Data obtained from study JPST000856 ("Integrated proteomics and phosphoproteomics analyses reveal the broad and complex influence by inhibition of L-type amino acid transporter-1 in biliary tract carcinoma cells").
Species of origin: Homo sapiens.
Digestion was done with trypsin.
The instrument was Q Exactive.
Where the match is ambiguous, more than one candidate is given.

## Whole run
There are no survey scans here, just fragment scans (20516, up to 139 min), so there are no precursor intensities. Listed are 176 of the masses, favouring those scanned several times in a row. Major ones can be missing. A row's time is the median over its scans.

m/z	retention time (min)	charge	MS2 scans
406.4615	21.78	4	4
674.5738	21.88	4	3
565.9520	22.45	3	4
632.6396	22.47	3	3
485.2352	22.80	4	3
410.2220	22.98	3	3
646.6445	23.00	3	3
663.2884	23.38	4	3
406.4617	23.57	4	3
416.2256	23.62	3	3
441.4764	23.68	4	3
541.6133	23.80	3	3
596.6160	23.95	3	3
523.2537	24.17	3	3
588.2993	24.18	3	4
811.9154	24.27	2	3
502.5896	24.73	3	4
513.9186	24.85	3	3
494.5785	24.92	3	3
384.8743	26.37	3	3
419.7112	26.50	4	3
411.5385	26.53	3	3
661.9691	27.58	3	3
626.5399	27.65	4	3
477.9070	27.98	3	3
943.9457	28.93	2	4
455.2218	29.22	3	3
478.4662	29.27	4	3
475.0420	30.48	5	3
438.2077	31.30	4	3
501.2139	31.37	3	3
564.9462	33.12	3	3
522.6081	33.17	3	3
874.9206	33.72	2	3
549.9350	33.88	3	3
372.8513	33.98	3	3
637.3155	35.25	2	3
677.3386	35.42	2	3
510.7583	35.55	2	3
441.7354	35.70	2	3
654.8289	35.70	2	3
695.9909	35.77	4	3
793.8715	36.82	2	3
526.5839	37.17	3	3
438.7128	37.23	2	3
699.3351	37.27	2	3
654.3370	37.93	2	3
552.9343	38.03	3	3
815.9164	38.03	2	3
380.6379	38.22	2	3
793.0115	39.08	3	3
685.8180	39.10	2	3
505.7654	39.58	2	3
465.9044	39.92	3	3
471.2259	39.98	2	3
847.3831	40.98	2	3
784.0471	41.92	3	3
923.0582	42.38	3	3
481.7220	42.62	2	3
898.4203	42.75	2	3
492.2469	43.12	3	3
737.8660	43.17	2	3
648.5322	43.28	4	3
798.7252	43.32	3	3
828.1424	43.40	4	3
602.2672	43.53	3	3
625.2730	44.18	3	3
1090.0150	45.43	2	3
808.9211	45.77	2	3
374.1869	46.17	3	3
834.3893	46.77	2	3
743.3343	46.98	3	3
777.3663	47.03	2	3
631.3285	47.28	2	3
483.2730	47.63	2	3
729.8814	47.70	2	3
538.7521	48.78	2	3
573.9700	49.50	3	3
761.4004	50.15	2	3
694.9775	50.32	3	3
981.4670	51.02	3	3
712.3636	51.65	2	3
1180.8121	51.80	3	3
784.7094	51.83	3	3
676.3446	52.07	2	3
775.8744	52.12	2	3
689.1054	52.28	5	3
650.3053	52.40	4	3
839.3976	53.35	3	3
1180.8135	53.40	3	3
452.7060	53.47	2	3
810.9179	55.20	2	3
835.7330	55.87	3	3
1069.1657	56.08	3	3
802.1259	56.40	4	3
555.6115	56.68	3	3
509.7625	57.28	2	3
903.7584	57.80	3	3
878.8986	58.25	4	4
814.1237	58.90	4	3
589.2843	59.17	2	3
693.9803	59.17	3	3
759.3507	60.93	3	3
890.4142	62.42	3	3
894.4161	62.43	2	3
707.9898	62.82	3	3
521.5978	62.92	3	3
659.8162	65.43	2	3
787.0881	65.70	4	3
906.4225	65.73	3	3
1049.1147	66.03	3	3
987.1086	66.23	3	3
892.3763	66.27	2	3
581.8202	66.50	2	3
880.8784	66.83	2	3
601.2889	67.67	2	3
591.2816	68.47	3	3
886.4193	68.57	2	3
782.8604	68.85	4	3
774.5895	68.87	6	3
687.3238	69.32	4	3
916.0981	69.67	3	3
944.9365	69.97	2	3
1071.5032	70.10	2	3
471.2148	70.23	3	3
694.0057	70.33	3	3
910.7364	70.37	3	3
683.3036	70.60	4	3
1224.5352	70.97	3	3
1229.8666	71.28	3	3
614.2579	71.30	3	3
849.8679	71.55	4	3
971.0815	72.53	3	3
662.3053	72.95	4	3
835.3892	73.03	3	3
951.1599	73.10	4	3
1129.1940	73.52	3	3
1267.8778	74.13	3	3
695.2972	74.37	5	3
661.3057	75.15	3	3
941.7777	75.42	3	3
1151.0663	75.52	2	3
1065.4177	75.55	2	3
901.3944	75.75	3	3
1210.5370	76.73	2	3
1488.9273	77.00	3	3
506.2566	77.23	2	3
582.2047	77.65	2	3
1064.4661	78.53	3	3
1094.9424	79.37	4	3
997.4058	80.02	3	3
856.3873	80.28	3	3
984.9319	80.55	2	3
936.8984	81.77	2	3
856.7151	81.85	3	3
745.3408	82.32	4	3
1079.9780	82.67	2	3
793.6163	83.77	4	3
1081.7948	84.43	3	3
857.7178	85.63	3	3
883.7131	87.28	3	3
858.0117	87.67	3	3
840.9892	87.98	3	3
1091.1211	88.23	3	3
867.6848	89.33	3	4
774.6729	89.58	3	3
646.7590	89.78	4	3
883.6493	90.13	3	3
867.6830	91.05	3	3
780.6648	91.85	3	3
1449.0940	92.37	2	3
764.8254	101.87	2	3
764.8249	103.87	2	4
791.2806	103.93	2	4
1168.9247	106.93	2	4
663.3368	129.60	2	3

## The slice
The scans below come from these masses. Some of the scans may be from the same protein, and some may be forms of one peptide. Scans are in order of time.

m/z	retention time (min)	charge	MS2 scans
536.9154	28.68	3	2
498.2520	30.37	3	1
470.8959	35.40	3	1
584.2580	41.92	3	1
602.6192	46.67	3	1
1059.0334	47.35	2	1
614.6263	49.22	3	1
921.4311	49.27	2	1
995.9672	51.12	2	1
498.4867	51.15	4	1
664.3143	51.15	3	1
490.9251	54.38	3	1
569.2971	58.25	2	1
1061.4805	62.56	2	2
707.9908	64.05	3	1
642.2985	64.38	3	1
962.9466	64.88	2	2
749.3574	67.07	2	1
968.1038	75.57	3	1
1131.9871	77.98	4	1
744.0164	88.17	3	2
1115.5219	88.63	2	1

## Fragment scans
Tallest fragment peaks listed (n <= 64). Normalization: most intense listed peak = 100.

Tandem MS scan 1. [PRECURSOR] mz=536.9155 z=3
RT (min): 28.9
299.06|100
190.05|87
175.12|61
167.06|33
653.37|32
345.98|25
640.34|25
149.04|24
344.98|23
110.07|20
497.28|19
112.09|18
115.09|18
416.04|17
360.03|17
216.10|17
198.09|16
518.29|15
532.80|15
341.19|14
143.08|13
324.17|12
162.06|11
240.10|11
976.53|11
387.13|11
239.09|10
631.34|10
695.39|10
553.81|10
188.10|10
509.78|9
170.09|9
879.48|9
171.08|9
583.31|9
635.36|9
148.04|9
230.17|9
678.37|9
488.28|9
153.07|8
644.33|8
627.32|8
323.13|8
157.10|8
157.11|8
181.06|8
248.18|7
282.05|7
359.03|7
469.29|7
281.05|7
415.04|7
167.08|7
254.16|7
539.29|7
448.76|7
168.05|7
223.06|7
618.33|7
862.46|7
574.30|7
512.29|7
Candidates: {"[Acetyl]-M[Oxidation]NTAPSRPS[Phospho]PTRR": "75%", "[Acetyl]-M[Oxidation]NTAPS[Phospho]RPSPTRR": "10%", "[Acetyl]-M[Oxidation]NTAPSRPSPT[Phospho]RR": "5%"}
These differ only in where the modification sits.
Fragment annotation (first sequence):
b1	190.05
y1	175.12
imm. R-NH3	112.09
y9-H3PO4++	518.29
int. PSR	341.19
a1	162.06
b2-CH4SO	240.10
b3-H2O	387.13
y6-H3PO4	695.39
y10-H3PO4++	553.81
y1-H2O	157.11
y4-NH3	512.29

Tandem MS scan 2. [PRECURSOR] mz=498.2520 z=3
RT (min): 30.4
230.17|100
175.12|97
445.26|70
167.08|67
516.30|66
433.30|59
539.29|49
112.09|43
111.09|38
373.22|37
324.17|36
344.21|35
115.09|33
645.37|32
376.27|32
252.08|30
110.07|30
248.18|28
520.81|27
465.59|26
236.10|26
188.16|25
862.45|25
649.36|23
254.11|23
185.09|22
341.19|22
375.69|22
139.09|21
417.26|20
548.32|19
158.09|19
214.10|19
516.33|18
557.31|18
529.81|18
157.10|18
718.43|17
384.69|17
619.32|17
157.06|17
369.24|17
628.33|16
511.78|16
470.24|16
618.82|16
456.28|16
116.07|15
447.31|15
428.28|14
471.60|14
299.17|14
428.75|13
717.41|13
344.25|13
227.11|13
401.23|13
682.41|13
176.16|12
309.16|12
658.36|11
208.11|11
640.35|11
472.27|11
Candidates: {"[TMT6plex]-NTAPSRPS[Phospho]PTR": "90%"}
Fragment annotation:
intact tag	230.17
y1	175.12
b2	445.26
b3	516.30
y5-H3PO4	539.29
imm. R-NH3	112.09
y3	373.22
b1	344.21
prec-H3PO4+++	465.59
int. PSR	341.19
a2	417.26
y1-NH3	158.09
b8-H3PO4++	511.78
b6++	428.75

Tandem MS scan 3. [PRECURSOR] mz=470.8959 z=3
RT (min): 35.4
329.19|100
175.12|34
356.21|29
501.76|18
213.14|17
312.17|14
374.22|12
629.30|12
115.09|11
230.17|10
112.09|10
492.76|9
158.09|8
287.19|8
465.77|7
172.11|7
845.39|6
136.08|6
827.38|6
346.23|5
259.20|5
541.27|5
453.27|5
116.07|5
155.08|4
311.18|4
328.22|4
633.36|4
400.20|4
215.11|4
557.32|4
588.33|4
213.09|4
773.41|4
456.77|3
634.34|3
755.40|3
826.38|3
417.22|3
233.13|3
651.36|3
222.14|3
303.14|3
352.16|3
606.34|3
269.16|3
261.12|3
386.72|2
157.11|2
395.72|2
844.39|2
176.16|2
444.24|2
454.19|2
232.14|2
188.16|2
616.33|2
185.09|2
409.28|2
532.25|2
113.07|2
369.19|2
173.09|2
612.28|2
Candidates: {"[TMT6plex]-MT[Phospho]PRESAPGR": "40%", "[TMT6plex]-MTPRES[Phospho]APGR": "10%"}
These differ only in where the modification sits.
Fragment annotation (first sequence):
y3	329.19
y1	175.12
y3-NH3	312.17
intact tag	230.17
imm. R-NH3	112.09
b7-H3PO4++	492.76
y1-NH3	158.09
int. PRESA	541.27
y3-H2O	311.18
y2-NH3	215.11
y1-H2O	157.11
b2-H3PO4	444.24
y2	232.14

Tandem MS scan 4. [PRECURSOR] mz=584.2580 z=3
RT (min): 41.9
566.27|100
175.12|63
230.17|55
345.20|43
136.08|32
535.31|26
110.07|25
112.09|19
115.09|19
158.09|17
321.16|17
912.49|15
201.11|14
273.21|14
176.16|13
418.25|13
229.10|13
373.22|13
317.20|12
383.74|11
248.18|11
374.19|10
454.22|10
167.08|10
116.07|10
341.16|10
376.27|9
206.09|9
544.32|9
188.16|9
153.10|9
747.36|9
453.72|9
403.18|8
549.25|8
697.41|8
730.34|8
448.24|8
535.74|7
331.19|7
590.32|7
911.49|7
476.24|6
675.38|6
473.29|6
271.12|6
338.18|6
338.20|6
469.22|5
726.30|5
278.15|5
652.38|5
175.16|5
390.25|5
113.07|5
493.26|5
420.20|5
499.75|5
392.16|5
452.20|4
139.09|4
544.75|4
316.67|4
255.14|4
Candidates: {"[TMT6plex]-DMRDS[Phospho]RDPMYR": "99%"}
Fragment annotation:
y4	566.27
y1	175.12
intact tag	230.17
b1	345.20
imm. Y	136.08
imm. R-NH3	112.09
y1-NH3	158.09
y2-NH3	321.16
int. PM-CO	201.11
int. PM	229.10
a1	317.20
b4++	374.19
y5++	341.16
b4	747.36
y7-H3PO4++	453.72
int. MRD	403.18
y4-NH3	549.25
b4-NH3	730.34
a2	448.24
b2	476.24
y2	338.18
y3	469.22
int. PMY	392.16
y3-NH3	452.20
b3++	316.67

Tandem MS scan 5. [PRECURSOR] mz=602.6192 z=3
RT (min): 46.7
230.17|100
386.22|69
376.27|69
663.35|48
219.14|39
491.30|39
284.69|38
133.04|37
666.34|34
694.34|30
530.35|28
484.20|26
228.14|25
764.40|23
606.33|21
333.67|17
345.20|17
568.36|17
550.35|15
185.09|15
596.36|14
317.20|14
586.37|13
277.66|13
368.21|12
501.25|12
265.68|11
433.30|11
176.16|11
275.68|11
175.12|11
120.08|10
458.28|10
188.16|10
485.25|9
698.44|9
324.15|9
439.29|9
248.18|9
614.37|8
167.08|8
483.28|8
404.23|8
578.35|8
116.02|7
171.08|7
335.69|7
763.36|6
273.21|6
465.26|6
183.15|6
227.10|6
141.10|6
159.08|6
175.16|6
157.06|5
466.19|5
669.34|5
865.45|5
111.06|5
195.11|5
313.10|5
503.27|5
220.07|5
Candidates: {"[TMT6plex]-SS[Phospho]PIC[Carbamidomethyl]STTGDDK[TMT6plex]": "98%"}
Fragment annotation:
intact tag	230.17
b2-H3PO4	386.22
y1	376.27
y4	663.35
y2	491.30
imm. C(cam)	133.04
a4	666.34
b4	694.34
b2	484.20
y5	764.40
y3	606.33
b4-H3PO4	596.36
b1	317.20
b3-H3PO4	483.28
b2-H2O	466.19
y6	865.45

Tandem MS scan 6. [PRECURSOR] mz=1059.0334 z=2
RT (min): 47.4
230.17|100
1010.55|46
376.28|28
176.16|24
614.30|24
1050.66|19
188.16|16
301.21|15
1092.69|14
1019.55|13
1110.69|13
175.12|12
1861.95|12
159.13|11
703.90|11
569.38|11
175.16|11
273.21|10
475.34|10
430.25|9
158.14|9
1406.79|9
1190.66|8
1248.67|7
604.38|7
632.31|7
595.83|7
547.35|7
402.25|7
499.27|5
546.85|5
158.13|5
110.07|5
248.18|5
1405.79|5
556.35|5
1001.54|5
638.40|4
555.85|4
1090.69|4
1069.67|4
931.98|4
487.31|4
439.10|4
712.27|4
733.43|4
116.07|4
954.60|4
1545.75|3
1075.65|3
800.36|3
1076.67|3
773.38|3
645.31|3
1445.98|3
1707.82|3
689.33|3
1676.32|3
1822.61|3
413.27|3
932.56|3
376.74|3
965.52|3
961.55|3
Candidates: {"[TMT6plex]-AES[Phospho]DGEEK[TMT6plex]EEVK[TMT6plex]": "99%"}
Fragment annotation:
intact tag	230.17
y1	376.28
b4-H3PO4	614.30
b1	301.21
a1	273.21
y2	475.34
b2	430.25
y3	604.38
a2	402.25
b3-H3PO4	499.27
y8	1405.79
y5	1090.69
b4	712.27
y4	733.43
b6-H3PO4	800.36

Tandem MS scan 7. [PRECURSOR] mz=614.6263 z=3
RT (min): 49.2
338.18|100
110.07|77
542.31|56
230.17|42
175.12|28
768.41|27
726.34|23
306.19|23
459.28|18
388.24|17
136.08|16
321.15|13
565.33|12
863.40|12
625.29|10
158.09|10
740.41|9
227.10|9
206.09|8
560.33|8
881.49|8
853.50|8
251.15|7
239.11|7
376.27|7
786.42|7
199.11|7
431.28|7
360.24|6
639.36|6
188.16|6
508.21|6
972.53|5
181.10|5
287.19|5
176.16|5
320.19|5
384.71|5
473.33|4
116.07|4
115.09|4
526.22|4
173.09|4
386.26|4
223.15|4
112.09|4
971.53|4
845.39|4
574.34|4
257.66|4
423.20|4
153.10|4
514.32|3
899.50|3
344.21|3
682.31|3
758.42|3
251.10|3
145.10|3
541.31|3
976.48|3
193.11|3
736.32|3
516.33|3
Candidates: {"[TMT6plex]-GTAT[Phospho]PELHTATDYR": "99%"}
Fragment annotation:
y2	338.18
imm. H	110.07
b4-H3PO4	542.31
intact tag	230.17
y1	175.12
b6-H3PO4	768.41
y6	726.34
b3	459.28
b2	388.24
imm. Y	136.08
y2-NH3	321.15
y7	863.40
y5	625.29
y1-NH3	158.09
int. PE	227.10
b7-H3PO4	881.49
int. LH	251.15
int. HT	239.11
int. PE-CO	199.11
a3	431.28
a2	360.24
b5-H3PO4	639.36
b1	287.19
int. TA	173.09
int. LH-CO	223.15
imm. R-NH3	112.09
y7-H2O	845.39
y7-H2O++	423.20
int. TA-CO	145.10
y8	976.48

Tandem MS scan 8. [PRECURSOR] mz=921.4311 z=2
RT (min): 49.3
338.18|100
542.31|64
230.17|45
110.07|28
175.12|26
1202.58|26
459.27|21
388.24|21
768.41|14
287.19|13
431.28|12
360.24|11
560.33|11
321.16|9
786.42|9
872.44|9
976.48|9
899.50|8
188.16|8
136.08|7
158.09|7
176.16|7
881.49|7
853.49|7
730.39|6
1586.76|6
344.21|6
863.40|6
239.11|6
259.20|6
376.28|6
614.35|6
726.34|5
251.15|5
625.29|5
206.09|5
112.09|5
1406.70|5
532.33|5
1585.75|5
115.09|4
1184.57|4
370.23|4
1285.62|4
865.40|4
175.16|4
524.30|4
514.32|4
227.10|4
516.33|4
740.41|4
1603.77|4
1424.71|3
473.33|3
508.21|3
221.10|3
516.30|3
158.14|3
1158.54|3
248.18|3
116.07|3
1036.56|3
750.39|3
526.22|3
Same neutral mass as scan 7, in a different charge state and at about the same time. The peaks in common include that scan's b2, b3, y1, y2, y5, y6, y7 and y8.
Candidates: {"[TMT6plex]-GTAT[Phospho]PELHTATDYR": "99%"}
Fragment annotation:
y2	338.18
b4-H3PO4	542.31
intact tag	230.17
imm. H	110.07
y1	175.12
y10	1202.58
b3	459.27
b2	388.24
b6-H3PO4	768.41
b1	287.19
a3	431.28
a2	360.24
y2-NH3	321.16
prec-H3PO4++	872.44
y8	976.48
imm. Y	136.08
y1-NH3	158.09
b7-H3PO4	881.49
y7	863.40
int. HT	239.11
a1	259.20
y6	726.34
int. LH	251.15
y5	625.29
imm. R-NH3	112.09
b12-H3PO4	1406.70
y10-H2O	1184.57
b2-H2O	370.23
y11-H3PO4	1285.62
int. PE	227.10
int. HT-H2O	221.10

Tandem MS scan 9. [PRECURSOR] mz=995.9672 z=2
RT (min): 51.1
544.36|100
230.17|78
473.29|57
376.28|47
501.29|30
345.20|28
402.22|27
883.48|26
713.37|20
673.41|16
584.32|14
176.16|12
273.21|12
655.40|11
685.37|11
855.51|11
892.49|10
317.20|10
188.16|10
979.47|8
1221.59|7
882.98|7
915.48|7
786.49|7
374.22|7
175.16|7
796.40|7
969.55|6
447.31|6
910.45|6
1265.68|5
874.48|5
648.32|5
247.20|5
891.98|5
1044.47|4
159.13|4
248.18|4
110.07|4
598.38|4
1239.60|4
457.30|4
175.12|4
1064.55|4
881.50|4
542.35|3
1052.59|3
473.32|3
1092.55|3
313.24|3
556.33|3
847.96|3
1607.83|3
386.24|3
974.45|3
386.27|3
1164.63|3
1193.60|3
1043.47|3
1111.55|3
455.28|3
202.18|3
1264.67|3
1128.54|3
Candidates: {"[TMT6plex]-DGVM[Oxidation]EM[Oxidation]NS[Phospho]IEPAK[TMT6plex]": "99%"}
Fragment annotation:
y3	544.36
intact tag	230.17
a3	473.29
y1	376.28
b3	501.29
b1	345.20
b2	402.22
b5-CH4SO	713.37
y4	673.41
b4-CH4SO	584.32
y4-H2O	655.40
y6-H3PO4	855.51
a1	317.20
y5	786.49
a2	374.22
y7-H3PO4	969.55
y2	447.31
b4	648.32
b7-CH4SO	974.45

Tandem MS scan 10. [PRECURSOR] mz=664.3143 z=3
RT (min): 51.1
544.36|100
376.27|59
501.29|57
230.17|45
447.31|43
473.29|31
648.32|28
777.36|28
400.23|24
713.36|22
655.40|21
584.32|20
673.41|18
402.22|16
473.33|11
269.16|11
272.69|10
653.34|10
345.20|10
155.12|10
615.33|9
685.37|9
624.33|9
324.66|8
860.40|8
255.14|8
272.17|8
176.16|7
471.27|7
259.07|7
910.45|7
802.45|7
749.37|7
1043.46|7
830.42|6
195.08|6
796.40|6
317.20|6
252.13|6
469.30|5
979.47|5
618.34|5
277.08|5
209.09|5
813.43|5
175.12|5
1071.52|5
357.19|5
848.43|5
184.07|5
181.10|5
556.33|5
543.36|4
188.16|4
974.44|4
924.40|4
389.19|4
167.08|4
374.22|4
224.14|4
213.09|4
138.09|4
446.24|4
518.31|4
The same neutral mass as scan 9, at another charge and at about the same time. Recurring here: that scan's b1, b2, b3, b4, y1, y2, y3 and y4.
Candidates: {"[TMT6plex]-DGVM[Oxidation]EM[Oxidation]NS[Phospho]IEPAK[TMT6plex]": "99%"}
Fragment annotation:
y3	544.36
y1	376.27
b3	501.29
intact tag	230.17
y2	447.31
a3	473.29
b4	648.32
b5	777.36
b5-CH4SO	713.36
y4-H2O	655.40
b4-CH4SO	584.32
y4	673.41
b2	402.22
y3++	272.69
b1	345.20
b6-CH4SO	860.40
int. M[Oxidation]E-H2O	259.07
a5	749.37
a1	317.20
int. M[Oxidation]E	277.08
b7-CH4SO	974.44
b6	924.40
a2	374.22

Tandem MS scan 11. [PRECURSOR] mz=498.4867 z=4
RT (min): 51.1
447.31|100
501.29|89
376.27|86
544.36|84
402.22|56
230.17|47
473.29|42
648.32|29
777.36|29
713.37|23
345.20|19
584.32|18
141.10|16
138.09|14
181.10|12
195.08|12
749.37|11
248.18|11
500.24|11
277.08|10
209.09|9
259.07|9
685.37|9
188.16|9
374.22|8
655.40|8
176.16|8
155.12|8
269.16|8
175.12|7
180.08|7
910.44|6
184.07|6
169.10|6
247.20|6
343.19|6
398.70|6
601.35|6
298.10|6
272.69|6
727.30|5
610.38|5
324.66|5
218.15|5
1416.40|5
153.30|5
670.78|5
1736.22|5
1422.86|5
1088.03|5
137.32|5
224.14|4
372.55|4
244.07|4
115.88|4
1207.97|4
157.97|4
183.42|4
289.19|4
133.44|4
The same neutral mass as scan 9, in a different charge state and at about the same time. Recurring here: that scan's b1, b2, b3, b4, y1, y2 and y3.
Candidates: {"[TMT6plex]-DGVM[Oxidation]EM[Oxidation]NS[Phospho]IEPAK[TMT6plex]": "99%"}
Fragment annotation:
y2	447.31
b3	501.29
y1	376.27
y3	544.36
b2	402.22
intact tag	230.17
a3	473.29
b4	648.32
b5	777.36
b5-CH4SO	713.37
b1	345.20
b4-CH4SO	584.32
int. PA-CO	141.10
a5	749.37
int. M[Oxidation]E	277.08
int. M[Oxidation]E-H2O	259.07
a2	374.22
y4-H2O	655.40
int. PA	169.10
y3++	272.69

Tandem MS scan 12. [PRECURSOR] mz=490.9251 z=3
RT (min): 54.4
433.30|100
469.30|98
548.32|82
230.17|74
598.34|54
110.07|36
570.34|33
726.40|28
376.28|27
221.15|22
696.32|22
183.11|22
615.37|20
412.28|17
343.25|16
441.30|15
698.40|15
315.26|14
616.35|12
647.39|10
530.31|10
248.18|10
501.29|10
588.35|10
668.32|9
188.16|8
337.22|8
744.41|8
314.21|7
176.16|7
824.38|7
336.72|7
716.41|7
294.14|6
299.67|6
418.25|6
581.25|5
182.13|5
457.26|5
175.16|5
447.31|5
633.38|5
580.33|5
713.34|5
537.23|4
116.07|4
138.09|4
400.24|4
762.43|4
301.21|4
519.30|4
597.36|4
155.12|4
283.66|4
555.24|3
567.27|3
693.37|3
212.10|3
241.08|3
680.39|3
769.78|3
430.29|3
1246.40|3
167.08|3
Candidates: {"[TMT6plex]-LS[Phospho]GEQVDGK[TMT6plex]": "99%"}
Fragment annotation:
y2	433.30
b3-H3PO4	469.30
y3	548.32
intact tag	230.17
b4-H3PO4	598.34
b5-H3PO4	726.40
y1	376.28
b4	696.32
b2-H3PO4	412.28
b1	343.25
a1	315.26
y4	647.39
y3-H2O	530.31
a4	668.32
b5	824.38
b3	567.27

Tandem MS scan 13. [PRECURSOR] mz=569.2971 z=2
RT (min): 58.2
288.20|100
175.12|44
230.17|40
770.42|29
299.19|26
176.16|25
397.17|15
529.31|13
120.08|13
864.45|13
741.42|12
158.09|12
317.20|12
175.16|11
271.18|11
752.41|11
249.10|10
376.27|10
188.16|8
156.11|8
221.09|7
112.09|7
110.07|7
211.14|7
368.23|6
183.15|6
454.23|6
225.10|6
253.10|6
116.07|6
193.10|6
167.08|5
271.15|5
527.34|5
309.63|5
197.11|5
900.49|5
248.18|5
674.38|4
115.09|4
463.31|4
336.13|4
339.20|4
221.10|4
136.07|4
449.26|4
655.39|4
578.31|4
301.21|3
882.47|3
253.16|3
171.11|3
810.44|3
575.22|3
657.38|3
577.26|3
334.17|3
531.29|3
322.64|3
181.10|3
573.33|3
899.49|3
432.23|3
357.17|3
Candidates: {"[TMT6plex]-S[Phospho]PLQDLR": "98%"}
Fragment annotation:
y2	288.20
y1	175.12
intact tag	230.17
b1	397.17
y6	741.42
y1-NH3	158.09
y2-NH3	271.18
b5-H3PO4	752.41
imm. R-NH3	112.09
int. PLQD	454.23
int. PLQ	339.20
y4	531.29
int. LQD	357.17

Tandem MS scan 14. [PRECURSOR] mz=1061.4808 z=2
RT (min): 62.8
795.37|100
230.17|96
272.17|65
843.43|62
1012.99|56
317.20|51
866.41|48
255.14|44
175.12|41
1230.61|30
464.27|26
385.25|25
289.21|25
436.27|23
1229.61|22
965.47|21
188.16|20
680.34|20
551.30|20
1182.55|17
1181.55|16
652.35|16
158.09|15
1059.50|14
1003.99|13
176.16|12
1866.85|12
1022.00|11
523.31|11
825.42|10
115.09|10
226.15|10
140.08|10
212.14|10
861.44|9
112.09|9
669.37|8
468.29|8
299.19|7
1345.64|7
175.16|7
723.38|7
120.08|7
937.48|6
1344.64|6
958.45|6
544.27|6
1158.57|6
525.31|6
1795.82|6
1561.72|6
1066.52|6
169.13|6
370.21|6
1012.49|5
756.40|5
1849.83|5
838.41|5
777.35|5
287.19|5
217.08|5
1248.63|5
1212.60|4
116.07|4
Candidates: {"[TMT6plex]-SFSEDAVTDSSGSGT[Phospho]LPR": "95%"}
Fragment annotation:
b5	795.37
intact tag	230.17
y2	272.17
y9-H3PO4	843.43
b1	317.20
b6	866.41
y2-NH3	255.14
y1	175.12
y13-H3PO4 isotope	1230.61
b2	464.27
y3	385.25
a1	289.21
a2	436.27
y13-H3PO4	1229.61
b7	965.47
b4	680.34
b3	551.30
b9 isotope	1182.55
b9	1181.55
a4	652.35
y1-NH3	158.09
y11-H3PO4	1059.50
a3	523.31
imm. R-NH3	112.09
y7-H3PO4	669.37
y4-H3PO4	468.29
y14-H3PO4 isotope	1345.64
imm. F	120.08
a7	937.48
y14-H3PO4	1344.64
y10-H3PO4	958.45
y12-H3PO4	1158.57
y5-H3PO4	525.31
b8	1066.52
prec-H3PO4++	1012.49
y8-H3PO4	756.40
a6	838.41
b5-H2O	777.35
int. SE	217.08

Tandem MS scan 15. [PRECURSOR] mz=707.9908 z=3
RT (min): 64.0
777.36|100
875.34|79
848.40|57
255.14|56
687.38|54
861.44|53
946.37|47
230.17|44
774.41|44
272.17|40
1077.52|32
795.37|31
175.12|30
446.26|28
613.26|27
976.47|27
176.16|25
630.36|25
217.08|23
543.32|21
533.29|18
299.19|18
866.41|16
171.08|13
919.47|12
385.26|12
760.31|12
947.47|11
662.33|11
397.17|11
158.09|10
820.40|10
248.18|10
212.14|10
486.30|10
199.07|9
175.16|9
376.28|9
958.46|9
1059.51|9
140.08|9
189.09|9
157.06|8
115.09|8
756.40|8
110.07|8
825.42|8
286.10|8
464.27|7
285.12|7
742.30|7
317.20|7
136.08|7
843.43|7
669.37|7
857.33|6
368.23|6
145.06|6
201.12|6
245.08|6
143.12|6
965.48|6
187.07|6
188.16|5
Same neutral mass as scan 14, in a different charge state. A modification may sit on another residue here, which would move the fragments between the two sites. The peaks in common include that scan's y1, y2 and y3.
Candidates: {"[TMT6plex]-S[Phospho]FSEDAVTDSSGSGTLPR": "60%", "[TMT6plex]-SFS[Phospho]EDAVTDSSGSGTLPR": "40%"}
These differ only in where the modification sits.
Fragment annotation (first sequence):
b5-H3PO4	777.36
b5	875.34
b6-H3PO4	848.40
y2-NH3	255.14
y7	687.38
y9	861.44
b6	946.37
intact tag	230.17
y8	774.41
y2	272.17
y11	1077.52
y1	175.12
b2-H3PO4	446.26
b3-H2O	613.26
y10	976.47
y6	630.36
int. SE	217.08
y5	543.32
b3-H3PO4	533.29
y3	385.26
b4	760.31
b7-H3PO4	947.47
b4-H3PO4	662.33
b1	397.17
y1-NH3	158.09
y4	486.30
int. SE-H2O	199.07
y10-H2O	958.46
y11-H2O	1059.51
int. SE-CO	189.09
y8-H2O	756.40
b4-H2O	742.30
y9-H2O	843.43
y7-H2O	669.37
b5-H2O	857.33
y3-NH3	368.23
int. SG	145.06
int. VT	201.12
int. ED	245.08
int. DA	187.07

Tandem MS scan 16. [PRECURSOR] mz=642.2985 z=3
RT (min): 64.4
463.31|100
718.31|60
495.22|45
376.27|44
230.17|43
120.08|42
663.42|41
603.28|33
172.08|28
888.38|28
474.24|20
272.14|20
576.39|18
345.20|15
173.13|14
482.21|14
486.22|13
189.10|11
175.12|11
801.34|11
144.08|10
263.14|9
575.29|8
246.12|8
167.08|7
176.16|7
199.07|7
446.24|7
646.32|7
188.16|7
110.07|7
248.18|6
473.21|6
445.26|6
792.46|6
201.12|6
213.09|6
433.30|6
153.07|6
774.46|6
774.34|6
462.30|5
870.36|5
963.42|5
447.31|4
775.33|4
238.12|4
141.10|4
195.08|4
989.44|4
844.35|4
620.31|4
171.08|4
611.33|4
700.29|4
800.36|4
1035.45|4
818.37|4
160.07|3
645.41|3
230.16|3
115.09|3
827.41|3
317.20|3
Candidates: {"[TMT6plex]-DEEDTS[Phospho]FESLSK[TMT6plex]": "50%", "[TMT6plex]-DEEDT[Phospho]SFESLSK[TMT6plex]": "45%"}
These differ only in where the modification sits.
Fragment annotation (first sequence):
y2	463.31
b4	718.31
y1	376.27
intact tag	230.17
imm. F	120.08
y4	663.42
b3	603.28
b6-H3PO4	888.38
b2	474.24
y3	576.39
b1	345.20
int. SL-CO	173.13
b5-H2O	801.34
a3	575.29
a2	446.24
y5	792.46
int. SL	201.12
y5-H2O	774.46
b4-H2O	700.29
b7-H3PO4	1035.45
y4-H2O	645.41
a1	317.20

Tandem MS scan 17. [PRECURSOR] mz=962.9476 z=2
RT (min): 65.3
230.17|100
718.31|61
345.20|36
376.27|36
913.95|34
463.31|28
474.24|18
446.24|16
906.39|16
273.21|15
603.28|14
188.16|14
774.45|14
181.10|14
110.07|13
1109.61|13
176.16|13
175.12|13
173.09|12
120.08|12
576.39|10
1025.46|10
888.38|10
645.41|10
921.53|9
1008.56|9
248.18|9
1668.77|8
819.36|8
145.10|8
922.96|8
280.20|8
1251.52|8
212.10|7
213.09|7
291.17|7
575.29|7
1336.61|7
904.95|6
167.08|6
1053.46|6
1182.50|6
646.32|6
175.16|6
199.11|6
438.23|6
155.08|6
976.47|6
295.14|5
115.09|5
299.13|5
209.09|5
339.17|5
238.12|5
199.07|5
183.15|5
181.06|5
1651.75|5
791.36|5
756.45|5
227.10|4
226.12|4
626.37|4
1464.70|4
Candidates: {"[TMT6plex]-DEEDTSFES[Phospho]LSK[TMT6plex]": "99%"}
Fragment annotation:
intact tag	230.17
b4	718.31
b1	345.20
y1	376.27
prec-H3PO4++	913.95
y2	463.31
b2	474.24
a2	446.24
b6	906.39
b3	603.28
y5-H3PO4	774.45
y8-H3PO4	1109.61
imm. F	120.08
y3	576.39
a7	1025.46
b6-H2O	888.38
y4-H3PO4	645.41
y6-H3PO4	921.53
y7-H3PO4	1008.56
b5	819.36
b9-H3PO4	1251.52
a3	575.29
b7	1053.46
b8	1182.50
a5	791.36

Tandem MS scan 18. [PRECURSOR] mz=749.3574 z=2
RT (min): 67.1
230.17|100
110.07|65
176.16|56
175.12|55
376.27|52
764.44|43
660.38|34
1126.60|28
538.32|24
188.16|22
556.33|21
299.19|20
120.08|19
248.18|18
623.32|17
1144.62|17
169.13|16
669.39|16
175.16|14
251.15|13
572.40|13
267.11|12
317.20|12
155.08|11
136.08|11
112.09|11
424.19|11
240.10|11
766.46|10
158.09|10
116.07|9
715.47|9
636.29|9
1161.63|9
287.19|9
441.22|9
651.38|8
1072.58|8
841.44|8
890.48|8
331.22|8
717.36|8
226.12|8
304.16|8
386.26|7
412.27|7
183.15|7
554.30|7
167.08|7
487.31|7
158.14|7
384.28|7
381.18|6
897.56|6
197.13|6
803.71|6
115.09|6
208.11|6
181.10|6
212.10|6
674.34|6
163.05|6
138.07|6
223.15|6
Candidates: {"[TMT6plex]-S[Phospho]LGS[Phospho]PLLHER": "99%"}
Fragment annotation:
intact tag	230.17
imm. H	110.07
y1	175.12
y6	764.44
imm. R-NH3	112.09
y3-NH3	424.19
y1-NH3	158.09
b4-H3PO4	636.29
y3	441.22
y8-H3PO4	890.48
y2	304.16
b2-H3PO4	412.27
y4	554.30

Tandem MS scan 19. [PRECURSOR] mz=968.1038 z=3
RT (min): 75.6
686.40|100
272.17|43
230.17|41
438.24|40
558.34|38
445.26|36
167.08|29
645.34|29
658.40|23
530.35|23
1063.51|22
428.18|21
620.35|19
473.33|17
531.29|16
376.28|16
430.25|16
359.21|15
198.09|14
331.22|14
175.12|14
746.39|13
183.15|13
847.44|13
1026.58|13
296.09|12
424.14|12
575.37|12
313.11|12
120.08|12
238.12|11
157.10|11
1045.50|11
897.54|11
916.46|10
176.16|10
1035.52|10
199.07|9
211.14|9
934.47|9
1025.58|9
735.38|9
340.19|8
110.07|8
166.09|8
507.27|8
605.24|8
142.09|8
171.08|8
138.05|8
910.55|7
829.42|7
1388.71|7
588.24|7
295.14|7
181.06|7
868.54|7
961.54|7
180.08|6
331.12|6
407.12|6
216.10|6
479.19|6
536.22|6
Candidates: {"[TMT6plex]-EATNTTSEPSAPSQDLLDLS[Phospho]PS[Phospho]PR": "99%"}
Fragment annotation:
y2	272.17
intact tag	230.17
y4-H3PO4	438.24
b4	645.34
b8	1063.51
int. PSQD	428.18
b3	531.29
b2	430.25
b1	359.21
a1	331.22
y1	175.12
b5	746.39
b6	847.44
int. SQD-H2O	313.11
b8-H2O	1045.50
b7-H2O	916.46
a8	1035.52
b7	934.47
y5-H3PO4	605.24
b6-H2O	829.42
int. SQD	331.12
y4	536.22

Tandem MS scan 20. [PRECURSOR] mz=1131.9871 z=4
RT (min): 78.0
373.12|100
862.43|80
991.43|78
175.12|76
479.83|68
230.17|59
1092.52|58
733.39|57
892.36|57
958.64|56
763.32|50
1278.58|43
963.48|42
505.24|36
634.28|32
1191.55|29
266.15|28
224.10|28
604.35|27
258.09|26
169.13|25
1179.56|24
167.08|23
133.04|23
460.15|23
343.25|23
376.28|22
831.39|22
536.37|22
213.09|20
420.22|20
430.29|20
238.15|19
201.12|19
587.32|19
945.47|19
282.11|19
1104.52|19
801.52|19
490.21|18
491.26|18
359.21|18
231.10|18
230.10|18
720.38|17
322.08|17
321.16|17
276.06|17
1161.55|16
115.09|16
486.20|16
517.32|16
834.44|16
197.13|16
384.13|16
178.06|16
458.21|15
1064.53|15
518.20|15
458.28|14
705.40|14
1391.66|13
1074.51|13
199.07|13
Candidates: {"[TMT6plex]-LSSSEETESTQC[Carbamidomethyl]C[Carbamidomethyl]PGS[Phospho]PVAQTESPC[Carbamidomethyl]DLSSIVEEENTDR": "40%", "[TMT6plex]-LSSSEETESTQC[Carbamidomethyl]C[Carbamidomethyl]PGSPVAQTES[Phospho]PC[Carbamidomethyl]DLSSIVEEENTDR": "40%", "[TMT6plex]-LSSSEETEST[Phospho]QC[Carbamidomethyl]C[Carbamidomethyl]PGSPVAQTESPC[Carbamidomethyl]DLSSIVEEENTDR": "10%", "[TMT6plex]-LSSSEETESTQC[Carbamidomethyl]C[Carbamidomethyl]PGSPVAQT[Phospho]ESPC[Carbamidomethyl]DLSSIVEEENTDR": "5%"}
These differ only in where the modification sits.
Fragment annotation (first sequence):
int. PC[Carbamidomethyl]D	373.12
b6	862.43
y8	991.43
y1	175.12
intact tag	230.17
b8	1092.52
b5	733.39
y7	892.36
y6	763.32
y11	1278.58
b7	963.48
y4	505.24
y5	634.28
y10	1191.55
b4	604.35
int. C[Carbamidomethyl]P	258.09
int. PV-CO	169.13
b9	1179.56
imm. C(cam)	133.04
int. SPC[Carbamidomethyl]D	460.15
b1	343.25
int. ET-H2O	213.09
b2	430.29
int. LS	201.12
b7-H2O	945.47
y9	1104.52
int. ET	231.10
int. C[Carbamidomethyl]P-CO	230.10
int. PGS[Phospho]	322.08
int. C[Carbamidomethyl]D	276.06
b9-H2O	1161.55
int. PC[Carbamidomethyl]DL	486.20
b3	517.32
a6	834.44
int. PV	197.13
a8	1064.53
int. PGS[Phospho]PV	518.20
a5	705.40
y12	1391.66
b8-H2O	1074.51

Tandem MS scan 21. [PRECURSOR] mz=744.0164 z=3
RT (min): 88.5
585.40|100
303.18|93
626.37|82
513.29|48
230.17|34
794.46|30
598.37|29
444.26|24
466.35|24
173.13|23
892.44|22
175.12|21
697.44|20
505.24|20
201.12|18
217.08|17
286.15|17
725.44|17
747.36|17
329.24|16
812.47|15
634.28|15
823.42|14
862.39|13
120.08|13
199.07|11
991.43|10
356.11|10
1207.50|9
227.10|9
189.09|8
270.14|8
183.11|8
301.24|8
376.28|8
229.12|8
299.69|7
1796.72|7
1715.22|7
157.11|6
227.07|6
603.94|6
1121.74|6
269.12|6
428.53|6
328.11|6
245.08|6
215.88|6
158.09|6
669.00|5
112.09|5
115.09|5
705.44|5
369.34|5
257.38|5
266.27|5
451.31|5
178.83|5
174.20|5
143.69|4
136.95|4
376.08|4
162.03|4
Candidates: {"[TMT6plex]-VDS[Phospho]LVSLSEEDLESDQR": "99%"}
Fragment annotation:
y2	303.18
b4-H3PO4	626.37
b3-H3PO4	513.29
intact tag	230.17
b2	444.26
int. SL-CO	173.13
b6-H2O	892.44
y1	175.12
y4	505.24
int. SL	201.12
int. SE	217.08
y2-NH3	286.15
b5-H3PO4	725.44
y6	747.36
b1	329.24
b6-H3PO4	812.47
y5	634.28
b5	823.42
y7	862.39
int. SE-H2O	199.07
y8	991.43
y10	1207.50
int. SE-CO	189.09
int. SL-H2O	183.11
a1	301.24
int. DL	229.12
y1-H2O	157.11
int. ED-H2O	227.07
int. ED	245.08
y1-NH3	158.09
imm. R-NH3	112.09

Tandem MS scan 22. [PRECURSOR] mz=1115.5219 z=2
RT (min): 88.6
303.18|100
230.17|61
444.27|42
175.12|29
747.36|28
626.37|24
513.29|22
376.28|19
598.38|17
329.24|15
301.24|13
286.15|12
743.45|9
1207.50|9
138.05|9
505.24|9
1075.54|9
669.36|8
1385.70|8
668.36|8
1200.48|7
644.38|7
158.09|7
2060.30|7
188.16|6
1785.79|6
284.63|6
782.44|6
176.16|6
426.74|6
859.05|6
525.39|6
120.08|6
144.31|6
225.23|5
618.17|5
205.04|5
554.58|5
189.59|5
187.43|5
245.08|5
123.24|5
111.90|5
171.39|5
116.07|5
The same neutral mass as scan 21, in a different charge state and at about the same time. A modification may sit on another residue here, which would move the fragments between the two sites. Shared peaks include that scan's b1, b2, y1, y2, y4, y6 and y10.
Candidates: {"[TMT6plex]-VDSLVS[Phospho]LSEEDLESDQR": "95%"}
Fragment annotation:
y2	303.18
intact tag	230.17
b2	444.27
y1	175.12
y6	747.36
b4-H2O	626.37
b3-H2O	513.29
b1	329.24
a1	301.24
y2-NH3	286.15
b5	743.45
y10	1207.50
y4	505.24
b11-H3PO4	1385.70
b4	644.38
y1-NH3	158.09
int. ED	245.08

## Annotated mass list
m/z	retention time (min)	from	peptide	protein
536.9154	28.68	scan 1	[Acetyl]-M[Oxidation]NTAPSRPS[Phospho]PTRR (site uncertain)	NCOA5
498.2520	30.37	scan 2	[TMT6plex]-NTAPSRPS[Phospho]PTR	NCOA5
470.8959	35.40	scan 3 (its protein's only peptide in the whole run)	[TMT6plex]-MT[Phospho]PRESAPGR (only a guess)	TPD52, if the peptide is right (rests on one peptide)
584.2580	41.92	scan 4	[TMT6plex]-DMRDS[Phospho]RDPMYR	NCOA5
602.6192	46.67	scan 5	[TMT6plex]-SS[Phospho]PIC[Carbamidomethyl]STTGDDK[TMT6plex]	AKAP13
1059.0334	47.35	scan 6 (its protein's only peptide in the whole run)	[TMT6plex]-AES[Phospho]DGEEK[TMT6plex]EEVK[TMT6plex]	UTP20 (rests on one peptide)
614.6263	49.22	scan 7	[TMT6plex]-GTAT[Phospho]PELHTATDYR	AKAP13
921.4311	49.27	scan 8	[TMT6plex]-GTAT[Phospho]PELHTATDYR	AKAP13
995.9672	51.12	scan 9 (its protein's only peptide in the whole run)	[TMT6plex]-DGVM[Oxidation]EM[Oxidation]NS[Phospho]IEPAK[TMT6plex]	SLC2A3 (rests on one peptide)
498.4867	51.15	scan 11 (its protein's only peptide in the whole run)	[TMT6plex]-DGVM[Oxidation]EM[Oxidation]NS[Phospho]IEPAK[TMT6plex]	SLC2A3 (rests on one peptide)
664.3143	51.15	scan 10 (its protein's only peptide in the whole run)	[TMT6plex]-DGVM[Oxidation]EM[Oxidation]NS[Phospho]IEPAK[TMT6plex]	SLC2A3 (rests on one peptide)
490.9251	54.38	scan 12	[TMT6plex]-LS[Phospho]GEQVDGK[TMT6plex]	FZD6
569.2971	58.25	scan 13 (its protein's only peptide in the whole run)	[TMT6plex]-S[Phospho]PLQDLR	KNL1 (rests on one peptide)
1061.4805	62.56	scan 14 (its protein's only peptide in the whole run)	[TMT6plex]-SFSEDAVTDSSGSGT[Phospho]LPR	INF2 (rests on one peptide)
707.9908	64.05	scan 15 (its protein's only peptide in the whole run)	[TMT6plex]-S[Phospho]FSEDAVTDSSGSGTLPR (site uncertain)	INF2 (rests on one peptide)
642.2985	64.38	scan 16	[TMT6plex]-DEEDTS[Phospho]FESLSK[TMT6plex] (site uncertain)	TANK
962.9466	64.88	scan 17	[TMT6plex]-DEEDTSFES[Phospho]LSK[TMT6plex]	TANK
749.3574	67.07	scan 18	[TMT6plex]-S[Phospho]LGS[Phospho]PLLHER	TANK
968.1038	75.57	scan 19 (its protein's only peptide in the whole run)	[TMT6plex]-EATNTTSEPSAPSQDLLDLS[Phospho]PS[Phospho]PR	TOM1L1 (rests on one peptide)
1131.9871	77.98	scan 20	[TMT6plex]-LSSSEETESTQC[Carbamidomethyl]C[Carbamidomethyl]PGS[Phospho]PVAQTESPC[Carbamidomethyl]DLSSIVEEENTDR (site uncertain)	AKAP13
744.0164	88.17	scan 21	[TMT6plex]-VDS[Phospho]LVSLSEEDLESDQR	AKAP13
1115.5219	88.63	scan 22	[TMT6plex]-VDSLVS[Phospho]LSEEDLESDQR	AKAP13

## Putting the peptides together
- Scans 1, 2 and 4: 3 peptides of Nuclear receptor coactivator 5 (NCOA5, Q9HCD5). These scans cover residues 1-13 and 112-122 of its 579 residues.
- Scans 5, 7, 8, 20, 21 and 22: 4 peptides of A-kinase anchor protein 13 (AKAP13, Q12802). These scans cover residues 330-367, 649-660, 812-825 and 1640-1656 of its 2813 residues.
- Scans 16, 17 and 18: 2 peptides of TRAF family member-associated NF-kappa-B activator (TANK, Q92844). These scans cover residues 126-135 and 220-231 of its 425 residues.